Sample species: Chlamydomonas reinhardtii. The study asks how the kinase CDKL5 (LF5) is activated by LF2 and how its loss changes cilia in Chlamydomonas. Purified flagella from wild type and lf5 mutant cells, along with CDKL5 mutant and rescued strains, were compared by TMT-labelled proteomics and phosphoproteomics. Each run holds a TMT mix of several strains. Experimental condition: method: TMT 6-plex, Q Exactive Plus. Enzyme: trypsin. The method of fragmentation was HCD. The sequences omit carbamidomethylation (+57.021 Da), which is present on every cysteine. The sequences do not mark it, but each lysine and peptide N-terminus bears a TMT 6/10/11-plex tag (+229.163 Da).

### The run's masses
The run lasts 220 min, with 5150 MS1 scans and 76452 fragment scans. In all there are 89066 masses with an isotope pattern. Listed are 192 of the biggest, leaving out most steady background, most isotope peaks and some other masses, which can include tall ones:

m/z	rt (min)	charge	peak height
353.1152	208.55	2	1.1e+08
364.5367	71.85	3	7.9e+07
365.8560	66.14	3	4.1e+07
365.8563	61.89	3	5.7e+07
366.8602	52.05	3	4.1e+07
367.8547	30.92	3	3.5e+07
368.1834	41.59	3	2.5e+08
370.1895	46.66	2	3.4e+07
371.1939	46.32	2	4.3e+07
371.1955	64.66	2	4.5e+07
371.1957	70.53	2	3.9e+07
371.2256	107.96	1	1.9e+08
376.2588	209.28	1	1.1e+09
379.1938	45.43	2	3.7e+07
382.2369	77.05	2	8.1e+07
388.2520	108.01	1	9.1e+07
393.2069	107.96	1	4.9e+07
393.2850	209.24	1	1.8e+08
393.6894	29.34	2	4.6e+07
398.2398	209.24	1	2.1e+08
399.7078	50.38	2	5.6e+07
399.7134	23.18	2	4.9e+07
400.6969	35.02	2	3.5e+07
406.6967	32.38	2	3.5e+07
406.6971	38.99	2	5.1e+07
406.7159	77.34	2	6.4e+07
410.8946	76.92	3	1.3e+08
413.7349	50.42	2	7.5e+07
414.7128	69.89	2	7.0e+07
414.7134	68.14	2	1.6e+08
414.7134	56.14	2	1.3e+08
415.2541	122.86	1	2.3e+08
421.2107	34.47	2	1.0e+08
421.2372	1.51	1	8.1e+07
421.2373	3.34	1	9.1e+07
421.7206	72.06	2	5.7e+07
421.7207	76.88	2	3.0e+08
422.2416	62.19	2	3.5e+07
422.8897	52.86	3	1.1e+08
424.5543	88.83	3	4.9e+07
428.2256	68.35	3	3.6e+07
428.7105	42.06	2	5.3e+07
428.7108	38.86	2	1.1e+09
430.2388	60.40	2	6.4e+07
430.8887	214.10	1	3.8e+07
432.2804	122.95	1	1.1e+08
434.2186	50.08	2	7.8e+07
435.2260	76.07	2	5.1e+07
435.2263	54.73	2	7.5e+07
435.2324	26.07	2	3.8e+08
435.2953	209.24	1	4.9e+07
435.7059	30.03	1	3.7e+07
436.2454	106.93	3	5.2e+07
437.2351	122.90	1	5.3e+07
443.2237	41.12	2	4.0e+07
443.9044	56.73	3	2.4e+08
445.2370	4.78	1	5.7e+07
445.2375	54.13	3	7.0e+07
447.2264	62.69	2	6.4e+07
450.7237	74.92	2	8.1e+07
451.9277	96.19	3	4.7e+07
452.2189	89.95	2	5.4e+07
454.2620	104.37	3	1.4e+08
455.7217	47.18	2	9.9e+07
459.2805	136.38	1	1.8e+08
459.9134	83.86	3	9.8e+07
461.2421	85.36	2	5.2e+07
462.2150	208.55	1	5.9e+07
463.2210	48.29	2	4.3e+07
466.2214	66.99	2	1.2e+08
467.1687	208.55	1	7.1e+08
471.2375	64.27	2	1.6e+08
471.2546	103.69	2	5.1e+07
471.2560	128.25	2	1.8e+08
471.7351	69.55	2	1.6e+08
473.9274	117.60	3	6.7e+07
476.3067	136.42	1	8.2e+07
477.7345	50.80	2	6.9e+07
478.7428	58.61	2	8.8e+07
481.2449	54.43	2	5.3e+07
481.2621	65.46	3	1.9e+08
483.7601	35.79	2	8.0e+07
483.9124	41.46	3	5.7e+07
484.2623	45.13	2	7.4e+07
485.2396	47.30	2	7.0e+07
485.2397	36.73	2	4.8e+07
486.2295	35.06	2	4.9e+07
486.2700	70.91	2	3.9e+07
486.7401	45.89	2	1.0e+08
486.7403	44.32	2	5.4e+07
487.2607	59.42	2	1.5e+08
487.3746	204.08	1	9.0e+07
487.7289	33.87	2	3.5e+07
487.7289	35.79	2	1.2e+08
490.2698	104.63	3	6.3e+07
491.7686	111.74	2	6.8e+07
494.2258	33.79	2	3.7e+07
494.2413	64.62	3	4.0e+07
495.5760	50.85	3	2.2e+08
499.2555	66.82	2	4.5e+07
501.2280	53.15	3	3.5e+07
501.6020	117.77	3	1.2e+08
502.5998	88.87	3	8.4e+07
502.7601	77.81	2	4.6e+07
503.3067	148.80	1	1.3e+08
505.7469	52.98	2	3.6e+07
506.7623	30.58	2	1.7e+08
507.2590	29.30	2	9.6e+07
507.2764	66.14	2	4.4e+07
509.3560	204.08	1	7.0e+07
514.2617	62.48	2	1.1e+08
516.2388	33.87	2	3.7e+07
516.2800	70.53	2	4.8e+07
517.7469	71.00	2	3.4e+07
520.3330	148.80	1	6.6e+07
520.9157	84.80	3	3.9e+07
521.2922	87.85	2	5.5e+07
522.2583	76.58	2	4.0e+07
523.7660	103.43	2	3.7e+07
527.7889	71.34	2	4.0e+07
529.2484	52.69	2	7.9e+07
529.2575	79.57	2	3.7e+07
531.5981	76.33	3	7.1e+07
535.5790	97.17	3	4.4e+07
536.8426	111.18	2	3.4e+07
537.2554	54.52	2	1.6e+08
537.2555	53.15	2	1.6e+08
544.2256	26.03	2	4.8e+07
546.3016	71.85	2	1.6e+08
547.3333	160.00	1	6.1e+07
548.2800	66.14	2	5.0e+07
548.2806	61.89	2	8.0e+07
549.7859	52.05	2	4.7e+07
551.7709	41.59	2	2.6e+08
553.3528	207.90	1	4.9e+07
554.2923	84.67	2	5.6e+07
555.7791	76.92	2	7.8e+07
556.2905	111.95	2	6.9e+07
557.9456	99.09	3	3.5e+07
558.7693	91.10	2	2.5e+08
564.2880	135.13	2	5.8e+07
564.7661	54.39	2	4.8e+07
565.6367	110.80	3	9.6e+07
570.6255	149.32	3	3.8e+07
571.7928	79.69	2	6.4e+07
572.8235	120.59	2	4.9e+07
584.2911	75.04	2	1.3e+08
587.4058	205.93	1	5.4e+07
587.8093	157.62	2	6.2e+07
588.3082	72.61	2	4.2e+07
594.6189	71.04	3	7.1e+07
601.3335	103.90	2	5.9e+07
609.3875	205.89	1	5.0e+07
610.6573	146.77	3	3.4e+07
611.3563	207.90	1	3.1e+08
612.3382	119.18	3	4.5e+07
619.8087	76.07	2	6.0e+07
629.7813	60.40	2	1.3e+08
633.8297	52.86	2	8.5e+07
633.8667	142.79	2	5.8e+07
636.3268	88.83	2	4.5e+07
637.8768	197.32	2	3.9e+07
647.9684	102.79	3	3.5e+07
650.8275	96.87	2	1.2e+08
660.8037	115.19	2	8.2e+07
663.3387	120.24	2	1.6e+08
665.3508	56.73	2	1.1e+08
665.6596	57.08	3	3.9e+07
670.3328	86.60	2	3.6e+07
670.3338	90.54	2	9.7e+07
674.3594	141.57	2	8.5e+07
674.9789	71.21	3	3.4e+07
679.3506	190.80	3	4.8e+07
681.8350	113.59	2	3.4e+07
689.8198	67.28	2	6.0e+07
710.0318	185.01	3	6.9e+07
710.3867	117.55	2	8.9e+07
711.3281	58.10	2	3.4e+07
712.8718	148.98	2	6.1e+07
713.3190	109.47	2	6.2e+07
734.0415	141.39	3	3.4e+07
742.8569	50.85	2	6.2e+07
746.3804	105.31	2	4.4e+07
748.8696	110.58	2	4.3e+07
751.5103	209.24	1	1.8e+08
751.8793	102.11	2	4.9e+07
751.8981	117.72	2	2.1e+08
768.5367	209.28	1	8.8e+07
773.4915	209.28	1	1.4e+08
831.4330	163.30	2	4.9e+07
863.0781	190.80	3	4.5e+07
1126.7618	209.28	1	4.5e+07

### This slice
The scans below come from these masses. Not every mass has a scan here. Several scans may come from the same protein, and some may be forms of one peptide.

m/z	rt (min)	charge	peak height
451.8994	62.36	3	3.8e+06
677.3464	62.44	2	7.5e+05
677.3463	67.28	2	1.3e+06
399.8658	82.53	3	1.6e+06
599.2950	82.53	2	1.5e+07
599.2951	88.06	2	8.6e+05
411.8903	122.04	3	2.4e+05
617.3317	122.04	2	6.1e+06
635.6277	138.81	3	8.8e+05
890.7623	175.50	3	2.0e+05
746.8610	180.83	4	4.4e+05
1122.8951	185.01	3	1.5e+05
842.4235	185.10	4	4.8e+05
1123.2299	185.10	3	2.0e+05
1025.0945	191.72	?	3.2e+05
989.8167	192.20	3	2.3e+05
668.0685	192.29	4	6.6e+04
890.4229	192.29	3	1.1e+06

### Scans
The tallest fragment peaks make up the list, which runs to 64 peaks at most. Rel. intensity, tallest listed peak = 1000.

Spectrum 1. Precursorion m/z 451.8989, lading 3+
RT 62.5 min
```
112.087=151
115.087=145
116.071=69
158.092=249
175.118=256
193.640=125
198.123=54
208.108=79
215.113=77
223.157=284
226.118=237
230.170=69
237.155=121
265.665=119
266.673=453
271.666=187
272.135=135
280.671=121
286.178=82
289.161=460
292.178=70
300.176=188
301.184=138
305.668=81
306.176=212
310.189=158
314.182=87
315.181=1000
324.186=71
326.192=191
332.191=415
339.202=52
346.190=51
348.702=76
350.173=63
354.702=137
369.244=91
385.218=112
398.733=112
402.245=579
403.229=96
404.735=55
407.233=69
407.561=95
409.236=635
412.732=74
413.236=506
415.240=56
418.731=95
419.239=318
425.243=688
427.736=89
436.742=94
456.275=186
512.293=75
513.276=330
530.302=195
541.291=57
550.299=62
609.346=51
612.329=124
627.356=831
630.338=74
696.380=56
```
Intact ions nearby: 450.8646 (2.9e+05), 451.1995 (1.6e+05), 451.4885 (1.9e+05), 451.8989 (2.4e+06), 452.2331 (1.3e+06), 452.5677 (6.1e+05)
Candidates, best first: {"RSSS(ph)PQLGGR": 0.85, "RSS(ph)SPQLGGR": 0.10}
Peak annotations, assuming the first:
112.087 → immonium R-NH3
158.092 → y_1-NH3
175.118 → y_1
193.640 → b_1++
198.123 → internal PQ-CO
215.113 → y_2-NH3
226.118 → internal PQ
230.170 → intact tag
237.155 → b_2++
271.666 → b_3-H2O++
272.135 → y_3-NH3
280.671 → b_3++
289.161 → y_3
305.668 → y_6-NH3++
314.182 → y_6++
315.181 → b_4-H3PO4++
339.202 → internal PQL
385.218 → y_4-NH3
402.245 → y_4
419.239 → precursor-H3PO4+++
427.736 → b_6-H3PO4++
456.275 → b_2-NH3
513.276 → y_5-NH3
530.302 → y_5
627.356 → y_6
696.380 → y_7-H3PO4

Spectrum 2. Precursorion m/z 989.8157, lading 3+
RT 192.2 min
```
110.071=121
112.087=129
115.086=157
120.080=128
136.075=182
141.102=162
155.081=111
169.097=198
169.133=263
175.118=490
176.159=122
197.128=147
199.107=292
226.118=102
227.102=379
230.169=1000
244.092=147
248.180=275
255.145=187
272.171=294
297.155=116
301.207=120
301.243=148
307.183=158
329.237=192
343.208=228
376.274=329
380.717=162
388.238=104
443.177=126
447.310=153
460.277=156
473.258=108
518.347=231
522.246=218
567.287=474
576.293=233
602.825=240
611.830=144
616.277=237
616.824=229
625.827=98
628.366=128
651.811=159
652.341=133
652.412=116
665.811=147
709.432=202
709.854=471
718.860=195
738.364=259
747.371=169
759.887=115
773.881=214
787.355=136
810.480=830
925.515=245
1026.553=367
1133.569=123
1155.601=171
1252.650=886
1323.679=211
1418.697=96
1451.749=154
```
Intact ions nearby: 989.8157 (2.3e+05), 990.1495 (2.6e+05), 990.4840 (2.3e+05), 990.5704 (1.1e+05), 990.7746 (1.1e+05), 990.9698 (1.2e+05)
Candidates, best first: {"SARS(ph)FANMGVADGAAPETDTGPLVAPR": 0.90, "S(ph)ARSFANMGVADGAAPETDTGPLVAPR": 0.05}
Peak annotations, assuming the first:
112.087 → immonium R-NH3
120.080 → immonium F
141.102 → internal AP-CO
155.081 → internal GP
169.097 → internal AP
175.118 → y_1
199.107 → internal PE-CO
227.102 → internal PE
230.169 → intact tag
244.092 → internal ADG
255.145 → y_2-NH3
272.171 → y_2
297.155 → internal GAAP
307.183 → b_4-H3PO4++
343.208 → y_3
380.717 → b_5-H3PO4++
388.238 → b_2
443.177 → internal PETD
473.258 → b_7-H3PO4++
522.246 → b_7++
567.287 → b_9-H3PO4++
616.277 → b_9++
616.824 → b_10-H3PO4++
652.341 → b_11-H3PO4++
652.412 → y_6
665.811 → b_10++
709.432 → y_7
709.854 → b_12-H3PO4++
738.364 → b_13-H3PO4++
773.881 → b_14-H3PO4++
787.355 → b_13++
810.480 → y_8
925.515 → y_9
1026.553 → y_10
1133.569 → b_9-H3PO4
1155.601 → y_11
1252.650 → y_12
1323.679 → y_13
1418.697 → b_12-H3PO4
1451.749 → y_15

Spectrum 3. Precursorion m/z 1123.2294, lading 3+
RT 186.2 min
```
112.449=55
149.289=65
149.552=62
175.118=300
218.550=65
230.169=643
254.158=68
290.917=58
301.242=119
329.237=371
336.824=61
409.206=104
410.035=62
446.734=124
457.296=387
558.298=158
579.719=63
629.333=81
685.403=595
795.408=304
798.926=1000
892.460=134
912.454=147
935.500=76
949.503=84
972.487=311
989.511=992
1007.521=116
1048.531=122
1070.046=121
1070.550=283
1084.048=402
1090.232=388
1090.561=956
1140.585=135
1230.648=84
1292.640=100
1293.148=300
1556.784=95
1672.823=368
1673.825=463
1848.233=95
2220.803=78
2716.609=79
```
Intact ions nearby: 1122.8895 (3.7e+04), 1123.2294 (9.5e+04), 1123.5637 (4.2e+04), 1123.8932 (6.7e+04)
Candidates, best first: {"VQIDYSPRPPVDGEQQGALPPPS(ph)APNTAR at M+1": 0.99}
Peak annotations:
175.118 → y_1
230.169 → intact tag
254.158 → internal PR
301.242 → a_1
329.237 → b_1
409.206 → internal PPVD
446.734 → y_9-H3PO4++
457.296 → b_2
558.298 → y_5
629.333 → y_6
685.403 → b_4
795.408 → y_8-H3PO4
798.926 → b_12++
892.460 → y_9-H3PO4
935.500 → b_6
989.511 → y_10-H3PO4
1048.531 → b_17++
1084.048 → b_18++
1090.232 → precursor-H3PO4+++
1090.561 → precursor-H3PO4+++ M+1
1140.585 → b_19++
1230.648 → y_13-H3PO4
1292.640 → y_25-H3PO4++
1293.148 → y_25-H3PO4++ M+1
1672.823 → y_17-H3PO4
1673.825 → y_17-H3PO4 M+1

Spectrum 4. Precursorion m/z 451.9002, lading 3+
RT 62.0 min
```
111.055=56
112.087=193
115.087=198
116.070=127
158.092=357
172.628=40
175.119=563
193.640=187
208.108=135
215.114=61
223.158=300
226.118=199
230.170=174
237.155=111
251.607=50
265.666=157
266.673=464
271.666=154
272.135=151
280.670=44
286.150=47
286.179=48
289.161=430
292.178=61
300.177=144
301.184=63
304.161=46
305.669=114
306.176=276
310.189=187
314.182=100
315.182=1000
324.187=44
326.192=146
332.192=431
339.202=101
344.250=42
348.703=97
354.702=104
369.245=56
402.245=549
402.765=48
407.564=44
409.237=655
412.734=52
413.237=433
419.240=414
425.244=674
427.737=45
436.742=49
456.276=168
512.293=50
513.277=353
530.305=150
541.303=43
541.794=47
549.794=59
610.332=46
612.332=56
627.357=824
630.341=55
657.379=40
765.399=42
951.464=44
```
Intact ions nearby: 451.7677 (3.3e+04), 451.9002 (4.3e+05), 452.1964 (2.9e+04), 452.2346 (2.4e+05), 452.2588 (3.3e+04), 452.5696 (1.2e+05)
The same precursor as scan 1. Recurring here: scan 1's b_2++, b_3++, y_1, y_3, y_4, y_5, y_6 and y_6++.
Candidates, best first: {"RSSS(ph)PQLGGR": 0.60, "RSS(ph)SPQLGGR": 0.40}
Peak annotations, assuming the first:
112.087 → immonium R-NH3
158.092 → y_1-NH3
175.119 → y_1
193.640 → b_1++
215.114 → y_2-NH3
226.118 → internal PQ
230.170 → intact tag
237.155 → b_2++
271.666 → b_3-H2O++
272.135 → y_3-NH3
280.670 → b_3++
289.161 → y_3
305.669 → y_6-NH3++
314.182 → y_6++
315.182 → b_4-H3PO4++
339.202 → internal PQL
402.245 → y_4
419.240 → precursor-H3PO4+++
427.737 → b_6-H3PO4++
456.276 → b_2-NH3
513.277 → y_5-NH3
530.305 → y_5
541.303 → b_9-H3PO4++
610.332 → y_6-NH3
627.357 → y_6

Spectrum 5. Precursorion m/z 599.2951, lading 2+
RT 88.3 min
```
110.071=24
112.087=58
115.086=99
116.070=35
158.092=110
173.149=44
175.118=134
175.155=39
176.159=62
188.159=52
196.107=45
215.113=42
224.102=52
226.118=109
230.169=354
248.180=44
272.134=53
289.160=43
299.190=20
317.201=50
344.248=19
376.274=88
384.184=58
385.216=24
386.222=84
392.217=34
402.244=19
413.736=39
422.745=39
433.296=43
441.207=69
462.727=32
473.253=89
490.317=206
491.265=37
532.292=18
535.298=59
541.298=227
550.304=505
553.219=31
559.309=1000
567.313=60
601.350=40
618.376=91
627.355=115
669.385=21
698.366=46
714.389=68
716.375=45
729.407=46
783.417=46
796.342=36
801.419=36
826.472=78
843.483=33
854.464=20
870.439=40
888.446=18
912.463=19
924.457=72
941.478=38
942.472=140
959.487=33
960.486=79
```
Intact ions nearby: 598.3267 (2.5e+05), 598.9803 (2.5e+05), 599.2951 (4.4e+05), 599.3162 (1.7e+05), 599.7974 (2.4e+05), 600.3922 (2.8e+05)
Compared with scan 1, the neutral mass is about 156.10 Da lighter. The peaks in common include that scan's y_1, y_3, y_4 and y_6.
Candidates, best first: {"SS(ph)SPQLGGR": 0.65, "S(ph)SSPQLGGR": 0.30}
Peak annotations, assuming the first:
112.087 → immonium R-NH3
158.092 → y_1-NH3
175.118 → y_1
215.113 → y_2-NH3
230.169 → intact tag
272.134 → y_3-NH3
289.160 → y_3
317.201 → b_1
385.216 → y_4-NH3
386.222 → b_2-H3PO4
402.244 → y_4
473.253 → b_3-H3PO4
550.304 → precursor-H3PO4++
553.219 → b_3-H2O
627.355 → y_6
698.366 → b_5-H3PO4
714.389 → y_7
796.342 → b_5

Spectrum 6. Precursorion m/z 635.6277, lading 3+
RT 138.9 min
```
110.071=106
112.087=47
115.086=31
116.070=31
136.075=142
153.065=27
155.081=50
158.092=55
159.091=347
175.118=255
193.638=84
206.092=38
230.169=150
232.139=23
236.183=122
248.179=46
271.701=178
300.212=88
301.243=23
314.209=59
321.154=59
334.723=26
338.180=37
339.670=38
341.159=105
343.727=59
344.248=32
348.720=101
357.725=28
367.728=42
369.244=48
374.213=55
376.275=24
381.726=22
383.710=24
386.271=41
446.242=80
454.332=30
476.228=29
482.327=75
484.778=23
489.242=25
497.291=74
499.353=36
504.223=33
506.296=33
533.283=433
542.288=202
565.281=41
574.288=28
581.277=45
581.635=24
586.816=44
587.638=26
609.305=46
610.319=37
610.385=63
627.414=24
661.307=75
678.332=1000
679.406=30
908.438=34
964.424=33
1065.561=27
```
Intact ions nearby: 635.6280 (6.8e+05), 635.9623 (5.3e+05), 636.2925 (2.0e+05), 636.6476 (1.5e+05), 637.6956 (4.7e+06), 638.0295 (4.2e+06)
Candidates, best first: {"RIQS(ph)M(ox)GGGDPGWYR": 0.99}
Peak annotations:
112.087 → immonium R-NH3
136.075 → immonium Y
155.081 → internal PG
158.092 → y_1-NH3
159.091 → immonium W
175.118 → y_1
193.638 → b_1++
230.169 → intact tag
314.209 → b_3++
321.154 → y_2-NH3
338.180 → y_2
339.670 → y_5++
341.159 → internal PGW
348.720 → b_4-H3PO4++
386.271 → b_1
482.327 → b_2-NH3
499.353 → b_2
504.223 → internal PGWY
565.281 → b_9-H3PO4++
581.277 → y_4
610.385 → b_3-NH3
627.414 → b_3
661.307 → y_5-NH3
678.332 → y_5
964.424 → y_9

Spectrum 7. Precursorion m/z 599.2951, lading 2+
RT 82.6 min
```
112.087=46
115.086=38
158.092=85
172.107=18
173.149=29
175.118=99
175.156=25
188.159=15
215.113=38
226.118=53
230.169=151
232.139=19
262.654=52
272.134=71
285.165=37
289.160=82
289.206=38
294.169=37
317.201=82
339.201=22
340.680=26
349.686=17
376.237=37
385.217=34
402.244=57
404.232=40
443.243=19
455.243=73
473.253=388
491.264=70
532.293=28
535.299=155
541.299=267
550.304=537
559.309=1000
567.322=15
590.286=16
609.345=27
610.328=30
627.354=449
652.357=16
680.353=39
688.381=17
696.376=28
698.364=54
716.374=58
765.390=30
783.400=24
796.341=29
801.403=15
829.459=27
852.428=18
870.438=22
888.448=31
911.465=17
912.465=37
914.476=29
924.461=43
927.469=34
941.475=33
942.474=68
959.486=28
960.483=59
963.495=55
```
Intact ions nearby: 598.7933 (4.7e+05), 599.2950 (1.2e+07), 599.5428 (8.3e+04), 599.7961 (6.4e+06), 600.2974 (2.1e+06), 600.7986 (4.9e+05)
Relative to scan 1, the neutral mass is about 156.10 Da lighter. Recurring here: that scan's y_1, y_3, y_4 and y_6.
Candidates, best first: {"SSS(ph)PQLGGR": 0.99}
Peak annotations:
112.087 → immonium R-NH3
158.092 → y_1-NH3
175.118 → y_1
215.113 → y_2-NH3
226.118 → internal PQ
230.169 → intact tag
232.139 → y_2
272.134 → y_3-NH3
289.160 → y_3
289.206 → a_1
317.201 → b_1
339.201 → internal PQL
376.237 → a_2
385.217 → y_4-NH3
402.244 → y_4
404.232 → b_2
473.253 → b_3-H3PO4
550.304 → precursor-H3PO4++
590.286 → precursor-H2O++
610.328 → y_6-NH3
627.354 → y_6
696.376 → y_7-H3PO4
698.364 → b_5-H3PO4
783.400 → y_8-H3PO4
796.341 → b_5

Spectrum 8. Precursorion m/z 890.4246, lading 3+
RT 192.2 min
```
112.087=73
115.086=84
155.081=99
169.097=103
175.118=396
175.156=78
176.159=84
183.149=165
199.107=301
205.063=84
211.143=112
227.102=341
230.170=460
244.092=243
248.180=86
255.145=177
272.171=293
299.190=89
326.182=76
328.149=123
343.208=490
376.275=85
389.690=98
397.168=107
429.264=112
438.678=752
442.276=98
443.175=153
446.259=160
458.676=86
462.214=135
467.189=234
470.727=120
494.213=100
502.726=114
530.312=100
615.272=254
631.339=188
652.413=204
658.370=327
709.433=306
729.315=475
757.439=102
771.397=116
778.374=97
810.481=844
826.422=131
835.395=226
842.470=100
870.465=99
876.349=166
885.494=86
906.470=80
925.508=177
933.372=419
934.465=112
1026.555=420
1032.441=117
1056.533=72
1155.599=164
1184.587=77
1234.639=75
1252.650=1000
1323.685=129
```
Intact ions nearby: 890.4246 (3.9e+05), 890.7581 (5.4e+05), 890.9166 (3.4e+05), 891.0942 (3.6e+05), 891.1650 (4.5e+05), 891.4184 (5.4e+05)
Compared with scan 2, the neutral mass is about 298.17 Da lighter. Recurring here: that scan's y_6, y_7, y_8, y_9, y_10, y_11, y_12 and y_13.
Candidates, best first: {"S(ph)FANM(ox)GVADGAAPETDTGPLVAPR": 0.99}
Peak annotations:
112.087 → immonium R-NH3
155.081 → internal GP
169.097 → internal AP
175.118 → y_1
183.149 → internal PL-CO
199.107 → internal PE-CO
205.063 → internal M(ox)G
211.143 → internal PL
227.102 → internal PE
230.170 → intact tag
244.092 → internal ADG
255.145 → y_2-NH3
272.171 → y_2
326.182 → y_3-NH3
328.149 → internal PET
343.208 → y_3
397.168 → b_1
442.276 → y_4
443.175 → internal PETD
446.259 → b_2-H3PO4
615.272 → b_3
631.339 → b_4-H3PO4
652.413 → y_6
709.433 → y_7
729.315 → b_4
778.374 → b_5-H3PO4
810.481 → y_8
835.395 → b_6-H3PO4
876.349 → b_5
925.508 → y_9
933.372 → b_6
934.465 → b_7-H3PO4
1026.555 → y_10
1032.441 → b_7
1155.599 → y_11
1234.639 → y_12-H2O
1252.650 → y_12
1323.685 → y_13

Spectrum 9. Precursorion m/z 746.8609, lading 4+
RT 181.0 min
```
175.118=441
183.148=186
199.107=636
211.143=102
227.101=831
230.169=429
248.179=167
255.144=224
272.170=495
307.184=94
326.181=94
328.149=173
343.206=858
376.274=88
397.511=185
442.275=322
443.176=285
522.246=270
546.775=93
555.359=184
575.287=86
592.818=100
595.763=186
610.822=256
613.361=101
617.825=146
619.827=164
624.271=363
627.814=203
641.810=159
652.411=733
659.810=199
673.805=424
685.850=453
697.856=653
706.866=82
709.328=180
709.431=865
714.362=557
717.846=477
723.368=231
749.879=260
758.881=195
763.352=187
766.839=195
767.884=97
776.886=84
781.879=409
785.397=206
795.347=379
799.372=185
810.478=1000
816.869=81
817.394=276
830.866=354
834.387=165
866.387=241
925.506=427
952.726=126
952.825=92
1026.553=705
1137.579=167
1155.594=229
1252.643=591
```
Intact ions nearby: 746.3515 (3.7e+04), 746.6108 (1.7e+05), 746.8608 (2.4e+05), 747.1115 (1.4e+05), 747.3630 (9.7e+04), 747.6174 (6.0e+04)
Candidates, best first: {"S(ph)ARSFANM(ox)GVADGAAPETDTGPLVAPR at M+1": 0.50, "SARS(ph)FANM(ox)GVADGAAPETDTGPLVAPR at M+1": 0.45}
Peak annotations, assuming the first:
175.118 → y_1
183.148 → internal PL-CO
199.107 → internal PE-CO
211.143 → internal PL
227.101 → internal PE
230.169 → intact tag
255.144 → y_2-NH3
272.170 → y_2
307.184 → b_4-H3PO4++
326.181 → y_3-NH3
328.149 → internal PET
343.206 → y_3
442.275 → y_4
443.176 → internal PETD
522.246 → b_7++
546.775 → b_8-H3PO4++
555.359 → y_5
575.287 → b_9-H3PO4++
595.763 → b_8++
613.361 → b_4-H3PO4
617.825 → y_12-H2O++
624.271 → b_9++
652.411 → y_6
673.805 → b_10++
709.328 → b_11++
709.431 → y_7
717.846 → b_12-H3PO4++
766.839 → b_12++
781.879 → b_14-H3PO4++
795.347 → b_13++
810.478 → y_8
817.394 → b_15-H3PO4++
830.866 → b_14++
866.387 → b_15++
925.506 → y_9
1026.553 → y_10
1137.579 → y_11-H2O
1155.594 → y_11
1252.643 → y_12

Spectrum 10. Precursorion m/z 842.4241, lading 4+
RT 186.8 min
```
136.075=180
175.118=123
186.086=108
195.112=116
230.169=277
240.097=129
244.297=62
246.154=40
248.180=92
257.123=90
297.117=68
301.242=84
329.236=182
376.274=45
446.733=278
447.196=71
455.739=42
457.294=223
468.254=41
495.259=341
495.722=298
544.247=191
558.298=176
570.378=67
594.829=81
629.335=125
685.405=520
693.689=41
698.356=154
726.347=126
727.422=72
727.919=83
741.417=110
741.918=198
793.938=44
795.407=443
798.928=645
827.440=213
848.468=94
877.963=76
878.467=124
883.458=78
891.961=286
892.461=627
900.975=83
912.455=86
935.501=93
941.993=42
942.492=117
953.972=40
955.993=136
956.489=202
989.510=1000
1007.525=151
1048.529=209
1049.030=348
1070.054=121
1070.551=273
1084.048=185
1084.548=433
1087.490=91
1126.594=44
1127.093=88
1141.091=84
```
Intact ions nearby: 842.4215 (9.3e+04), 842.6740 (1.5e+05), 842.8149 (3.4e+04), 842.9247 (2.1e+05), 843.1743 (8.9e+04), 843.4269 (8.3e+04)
Candidates, best first: {"VQIDYSPRPPVDGEQQGALPPPS(ph)APNTAR": 0.99}
Peak annotations:
136.075 → immonium Y
175.118 → y_1
186.086 → internal QG
195.112 → internal PP
230.169 → intact tag
246.154 → y_2
257.123 → internal QQ
301.242 → a_1
329.236 → b_1
446.733 → y_9-H3PO4++
447.196 → y_8++
457.294 → b_2
495.259 → y_10-H3PO4++
495.722 → y_9++
544.247 → y_10++
558.298 → y_5
570.378 → b_3
594.829 → b_8++
629.335 → y_6
685.405 → b_4
698.356 → y_7-H3PO4
741.417 → b_11++
741.918 → b_11++ M+1
795.407 → y_8-H3PO4
798.928 → b_12++
827.440 → b_13++
848.468 → b_5
891.961 → b_14++
892.461 → y_9-H3PO4
935.501 → b_6
955.993 → b_15++
956.489 → b_15++ M+1
989.510 → y_10-H3PO4
1048.529 → b_17++
1049.030 → b_17++ M+1
1084.048 → b_18++
1084.548 → b_18++ M+1
1087.490 → y_10

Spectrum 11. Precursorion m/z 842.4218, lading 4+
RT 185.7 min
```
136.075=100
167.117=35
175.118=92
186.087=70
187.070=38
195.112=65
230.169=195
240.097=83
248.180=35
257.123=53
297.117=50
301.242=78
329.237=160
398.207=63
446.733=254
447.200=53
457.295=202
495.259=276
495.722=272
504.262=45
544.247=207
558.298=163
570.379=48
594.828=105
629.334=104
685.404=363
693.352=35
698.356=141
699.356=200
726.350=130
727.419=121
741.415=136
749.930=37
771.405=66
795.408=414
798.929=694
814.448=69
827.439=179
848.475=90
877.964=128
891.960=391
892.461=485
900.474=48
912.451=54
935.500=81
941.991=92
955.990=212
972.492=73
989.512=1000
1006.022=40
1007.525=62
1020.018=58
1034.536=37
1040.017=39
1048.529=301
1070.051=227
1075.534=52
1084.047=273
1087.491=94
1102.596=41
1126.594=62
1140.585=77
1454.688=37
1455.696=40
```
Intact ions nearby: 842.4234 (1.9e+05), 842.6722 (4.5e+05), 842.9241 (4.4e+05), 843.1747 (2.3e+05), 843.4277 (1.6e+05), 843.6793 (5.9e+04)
The same precursor as scan 10. Recurring here: that scan's b_18++, y_1, y_5, y_6, y_8++, y_9++, y_10 and y_10++.
Candidates, best first: {"VQIDYSPRPPVDGEQQGALPPPS(ph)APNTAR": 0.99}
Peak annotations:
136.075 → immonium Y
167.117 → internal PP-CO
175.118 → y_1
186.087 → internal QG
187.070 → internal GE
195.112 → internal PP
230.169 → intact tag
257.123 → internal QQ
301.242 → a_1
329.237 → b_1
398.207 → y_8-H3PO4++
446.733 → y_9-H3PO4++
447.200 → y_8++
457.295 → b_2
495.259 → y_10-H3PO4++
495.722 → y_9++
544.247 → y_10++
558.298 → y_5
570.379 → b_3
594.828 → b_8++
629.334 → y_6
685.404 → b_4
698.356 → y_7-H3PO4
741.415 → b_11++
795.408 → y_8-H3PO4
798.929 → b_12++
827.439 → b_13++
848.475 → b_5
891.960 → b_14++
892.461 → y_9-H3PO4
935.500 → b_6
955.990 → b_15++
989.512 → y_10-H3PO4
1020.018 → b_16++
1040.017 → b_17-NH3++
1048.529 → b_17++
1075.534 → b_18-NH3++
1084.047 → b_18++
1087.491 → y_10
1102.596 → y_11-H3PO4
1140.585 → b_19++
1455.696 → y_27++

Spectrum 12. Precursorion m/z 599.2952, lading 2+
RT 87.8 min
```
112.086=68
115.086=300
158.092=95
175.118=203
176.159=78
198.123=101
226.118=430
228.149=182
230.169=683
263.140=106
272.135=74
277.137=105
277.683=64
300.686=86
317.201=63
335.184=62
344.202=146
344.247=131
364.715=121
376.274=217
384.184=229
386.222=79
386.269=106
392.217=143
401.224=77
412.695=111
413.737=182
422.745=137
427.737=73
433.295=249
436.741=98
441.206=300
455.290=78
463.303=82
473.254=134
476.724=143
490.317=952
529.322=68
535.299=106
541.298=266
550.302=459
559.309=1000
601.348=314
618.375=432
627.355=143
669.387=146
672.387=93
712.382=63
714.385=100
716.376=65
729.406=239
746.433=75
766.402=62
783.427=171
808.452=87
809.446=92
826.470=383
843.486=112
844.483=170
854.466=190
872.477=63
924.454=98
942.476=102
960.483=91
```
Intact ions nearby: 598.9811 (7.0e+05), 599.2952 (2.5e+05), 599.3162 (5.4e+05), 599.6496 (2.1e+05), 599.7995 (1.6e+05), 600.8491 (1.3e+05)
The same precursor as scan 7, but 5 min later. A modification may sit on another residue here, which would move the fragments between the two sites. Recurring here: that scan's b_1, y_1 and y_6.
Candidates, best first: {"SS(ph)SPQLGGR": 0.65, "SSS(ph)PQLGGR": 0.20, "none of these": 0.15}
Peak annotations, assuming the first:
112.086 → immonium R-NH3
158.092 → y_1-NH3
175.118 → y_1
230.169 → intact tag
272.135 → y_3-NH3
317.201 → b_1
386.222 → b_2-H3PO4
473.254 → b_3-H3PO4
550.302 → precursor-H3PO4++
627.355 → y_6
714.385 → y_7

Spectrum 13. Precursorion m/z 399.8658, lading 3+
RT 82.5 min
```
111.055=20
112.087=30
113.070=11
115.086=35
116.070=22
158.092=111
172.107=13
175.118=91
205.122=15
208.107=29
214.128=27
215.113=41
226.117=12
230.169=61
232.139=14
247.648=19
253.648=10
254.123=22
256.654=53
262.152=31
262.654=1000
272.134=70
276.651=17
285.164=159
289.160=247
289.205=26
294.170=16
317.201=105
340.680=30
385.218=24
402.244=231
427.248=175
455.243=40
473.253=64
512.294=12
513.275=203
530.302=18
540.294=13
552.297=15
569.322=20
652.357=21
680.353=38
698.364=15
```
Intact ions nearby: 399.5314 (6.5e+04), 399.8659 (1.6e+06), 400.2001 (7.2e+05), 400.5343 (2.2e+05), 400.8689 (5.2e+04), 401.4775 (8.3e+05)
Same neutral mass as scan 7, at another charge and at about the same time. The peaks in common include scan 7's b_1, y_1, y_2, y_3 and y_4.
Candidates, best first: {"SSS(ph)PQLGGR": 0.60, "SS(ph)SPQLGGR": 0.35}
Peak annotations, assuming the first:
112.087 → immonium R-NH3
158.092 → y_1-NH3
175.118 → y_1
214.128 → y_2-H2O
215.113 → y_2-NH3
230.169 → intact tag
232.139 → y_2
272.134 → y_3-NH3
289.160 → y_3
289.205 → a_1
317.201 → b_1
385.218 → y_4-NH3
402.244 → y_4
473.253 → b_3-H3PO4
513.275 → y_5-NH3
530.302 → y_5
698.364 → b_5-H3PO4

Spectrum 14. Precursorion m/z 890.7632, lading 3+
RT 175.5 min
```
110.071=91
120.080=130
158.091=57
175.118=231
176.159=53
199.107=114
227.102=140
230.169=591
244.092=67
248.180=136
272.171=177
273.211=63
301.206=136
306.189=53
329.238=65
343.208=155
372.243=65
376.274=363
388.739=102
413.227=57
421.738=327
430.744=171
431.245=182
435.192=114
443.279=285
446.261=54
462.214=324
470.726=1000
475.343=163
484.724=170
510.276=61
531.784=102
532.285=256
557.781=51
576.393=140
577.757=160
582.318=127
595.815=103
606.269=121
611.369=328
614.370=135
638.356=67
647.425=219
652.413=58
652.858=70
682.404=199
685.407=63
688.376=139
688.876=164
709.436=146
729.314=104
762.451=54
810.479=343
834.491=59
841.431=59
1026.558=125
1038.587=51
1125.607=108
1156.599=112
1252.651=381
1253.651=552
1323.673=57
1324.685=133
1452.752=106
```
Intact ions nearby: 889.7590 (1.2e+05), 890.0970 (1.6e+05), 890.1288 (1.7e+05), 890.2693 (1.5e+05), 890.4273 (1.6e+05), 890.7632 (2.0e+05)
Candidates, best first: {"S(ph)FANM(ox)GVADGAAPETDTGPLVAPR at M+1": 0.90}
Peak annotations:
120.080 → immonium F
158.091 → y_1-NH3
175.118 → y_1
230.169 → intact tag
272.171 → y_2
343.208 → y_3
446.261 → b_2-H3PO4
652.413 → y_6
709.436 → y_7
729.314 → b_4
810.479 → y_8
1026.558 → y_10
1252.651 → y_12
1253.651 → y_12 M+1

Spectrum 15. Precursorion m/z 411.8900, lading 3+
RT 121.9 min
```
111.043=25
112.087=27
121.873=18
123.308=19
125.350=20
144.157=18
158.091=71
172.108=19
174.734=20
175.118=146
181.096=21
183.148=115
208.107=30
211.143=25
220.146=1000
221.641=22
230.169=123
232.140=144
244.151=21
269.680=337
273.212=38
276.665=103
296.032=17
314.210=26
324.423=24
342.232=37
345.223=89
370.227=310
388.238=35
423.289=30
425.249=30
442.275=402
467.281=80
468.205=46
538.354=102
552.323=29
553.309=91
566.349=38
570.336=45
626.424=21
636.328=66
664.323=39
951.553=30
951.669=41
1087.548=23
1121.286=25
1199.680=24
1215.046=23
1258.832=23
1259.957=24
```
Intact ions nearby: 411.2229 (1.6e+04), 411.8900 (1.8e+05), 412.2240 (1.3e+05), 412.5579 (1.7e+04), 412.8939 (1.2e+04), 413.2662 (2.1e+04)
Candidates, best first: {"AS(ph)PVQPLGR": 0.99}
Peak annotations:
112.087 → immonium R-NH3
158.091 → y_1-NH3
175.118 → y_1
221.641 → y_4++
230.169 → intact tag
232.140 → y_2
273.212 → a_1
345.223 → y_3
370.227 → b_2-H3PO4
425.249 → y_4-NH3
442.275 → y_4
467.281 → b_3-H3PO4
468.205 → b_2
553.309 → y_5-NH3
566.349 → b_4-H3PO4
570.336 → y_5
636.328 → a_4
664.323 → b_4

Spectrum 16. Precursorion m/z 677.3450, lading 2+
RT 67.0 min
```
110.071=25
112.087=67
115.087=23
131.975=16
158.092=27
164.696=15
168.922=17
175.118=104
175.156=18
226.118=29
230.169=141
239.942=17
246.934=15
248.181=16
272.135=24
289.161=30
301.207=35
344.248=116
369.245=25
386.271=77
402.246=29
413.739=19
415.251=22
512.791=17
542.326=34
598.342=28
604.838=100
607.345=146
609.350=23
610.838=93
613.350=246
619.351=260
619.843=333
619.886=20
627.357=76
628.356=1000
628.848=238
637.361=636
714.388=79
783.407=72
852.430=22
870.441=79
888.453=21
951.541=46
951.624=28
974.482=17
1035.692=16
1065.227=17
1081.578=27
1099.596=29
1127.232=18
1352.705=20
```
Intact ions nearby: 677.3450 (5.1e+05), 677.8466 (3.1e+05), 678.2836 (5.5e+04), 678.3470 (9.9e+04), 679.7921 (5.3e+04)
The same neutral mass as scan 1, in a different charge state, but 5 min later. A modification may sit on another residue here, which would move the fragments between the two sites. The peaks in common include that scan's y_1, y_3, y_4 and y_6.
Candidates, best first: {"RSS(ph)SPQLGGR": 0.80, "RSSS(ph)PQLGGR": 0.10, "RS(ph)SSPQLGGR": 0.10}
Peak annotations, assuming the first:
112.087 → immonium R-NH3
158.092 → y_1-NH3
175.118 → y_1
230.169 → intact tag
272.135 → y_3-NH3
289.161 → y_3
386.271 → b_1
402.246 → y_4
512.791 → b_8-H3PO4++
542.326 → b_3-H3PO4
627.357 → y_6
628.356 → precursor-H3PO4++
714.388 → y_7
783.407 → y_8-H3PO4
870.441 → y_9-H3PO4

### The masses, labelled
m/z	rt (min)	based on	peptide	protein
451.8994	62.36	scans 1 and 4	RSSS(ph)PQLGGR (site uncertain)	CFAP74
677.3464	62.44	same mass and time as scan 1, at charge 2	RSSS(ph)PQLGGR (site uncertain)	CFAP74
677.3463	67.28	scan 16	RSS(ph)SPQLGGR (site uncertain)	CFAP74
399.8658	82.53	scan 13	SSS(ph)PQLGGR (site uncertain)	CFAP74
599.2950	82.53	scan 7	SSS(ph)PQLGGR	CFAP74
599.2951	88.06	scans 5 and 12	SS(ph)SPQLGGR (site uncertain)	CFAP74
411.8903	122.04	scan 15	AS(ph)PVQPLGR	CFAP74
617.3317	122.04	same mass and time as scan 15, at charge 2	AS(ph)PVQPLGR	CFAP74
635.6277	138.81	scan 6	RIQS(ph)M(ox)GGGDPGWYR	CFAP74
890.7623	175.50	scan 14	S(ph)FANM(ox)GVADGAAPETDTGPLVAPR at M+1	CFAP74
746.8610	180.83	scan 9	S(ph)ARSFANM(ox)GVADGAAPETDTGPLVAPR at M+1 (site uncertain)	CFAP74
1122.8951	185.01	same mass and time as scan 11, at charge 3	VQIDYSPRPPVDGEQQGALPPPS(ph)APNTAR	CFAP74
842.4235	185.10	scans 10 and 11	VQIDYSPRPPVDGEQQGALPPPS(ph)APNTAR	CFAP74
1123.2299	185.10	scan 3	VQIDYSPRPPVDGEQQGALPPPS(ph)APNTAR at M+1	CFAP74
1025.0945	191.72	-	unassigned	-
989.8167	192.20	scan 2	SARS(ph)FANMGVADGAAPETDTGPLVAPR (site uncertain)	CFAP74
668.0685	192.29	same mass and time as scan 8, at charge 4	S(ph)FANM(ox)GVADGAAPETDTGPLVAPR	CFAP74
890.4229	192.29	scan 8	S(ph)FANM(ox)GVADGAAPETDTGPLVAPR	CFAP74

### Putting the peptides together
- Scans 1, 2, 3, 4, 5, 6, 7, 8, 9, 10, 11, 12, 13, 14, 15 and 16: 7 peptides of Cilia- and flagella-associated protein 74 (CFAP74, D4P3R7). These scans cover residues 794-820, 1173-1201, 1253-1261, 1301-1310 and 1348-1361 of its 1940 residues.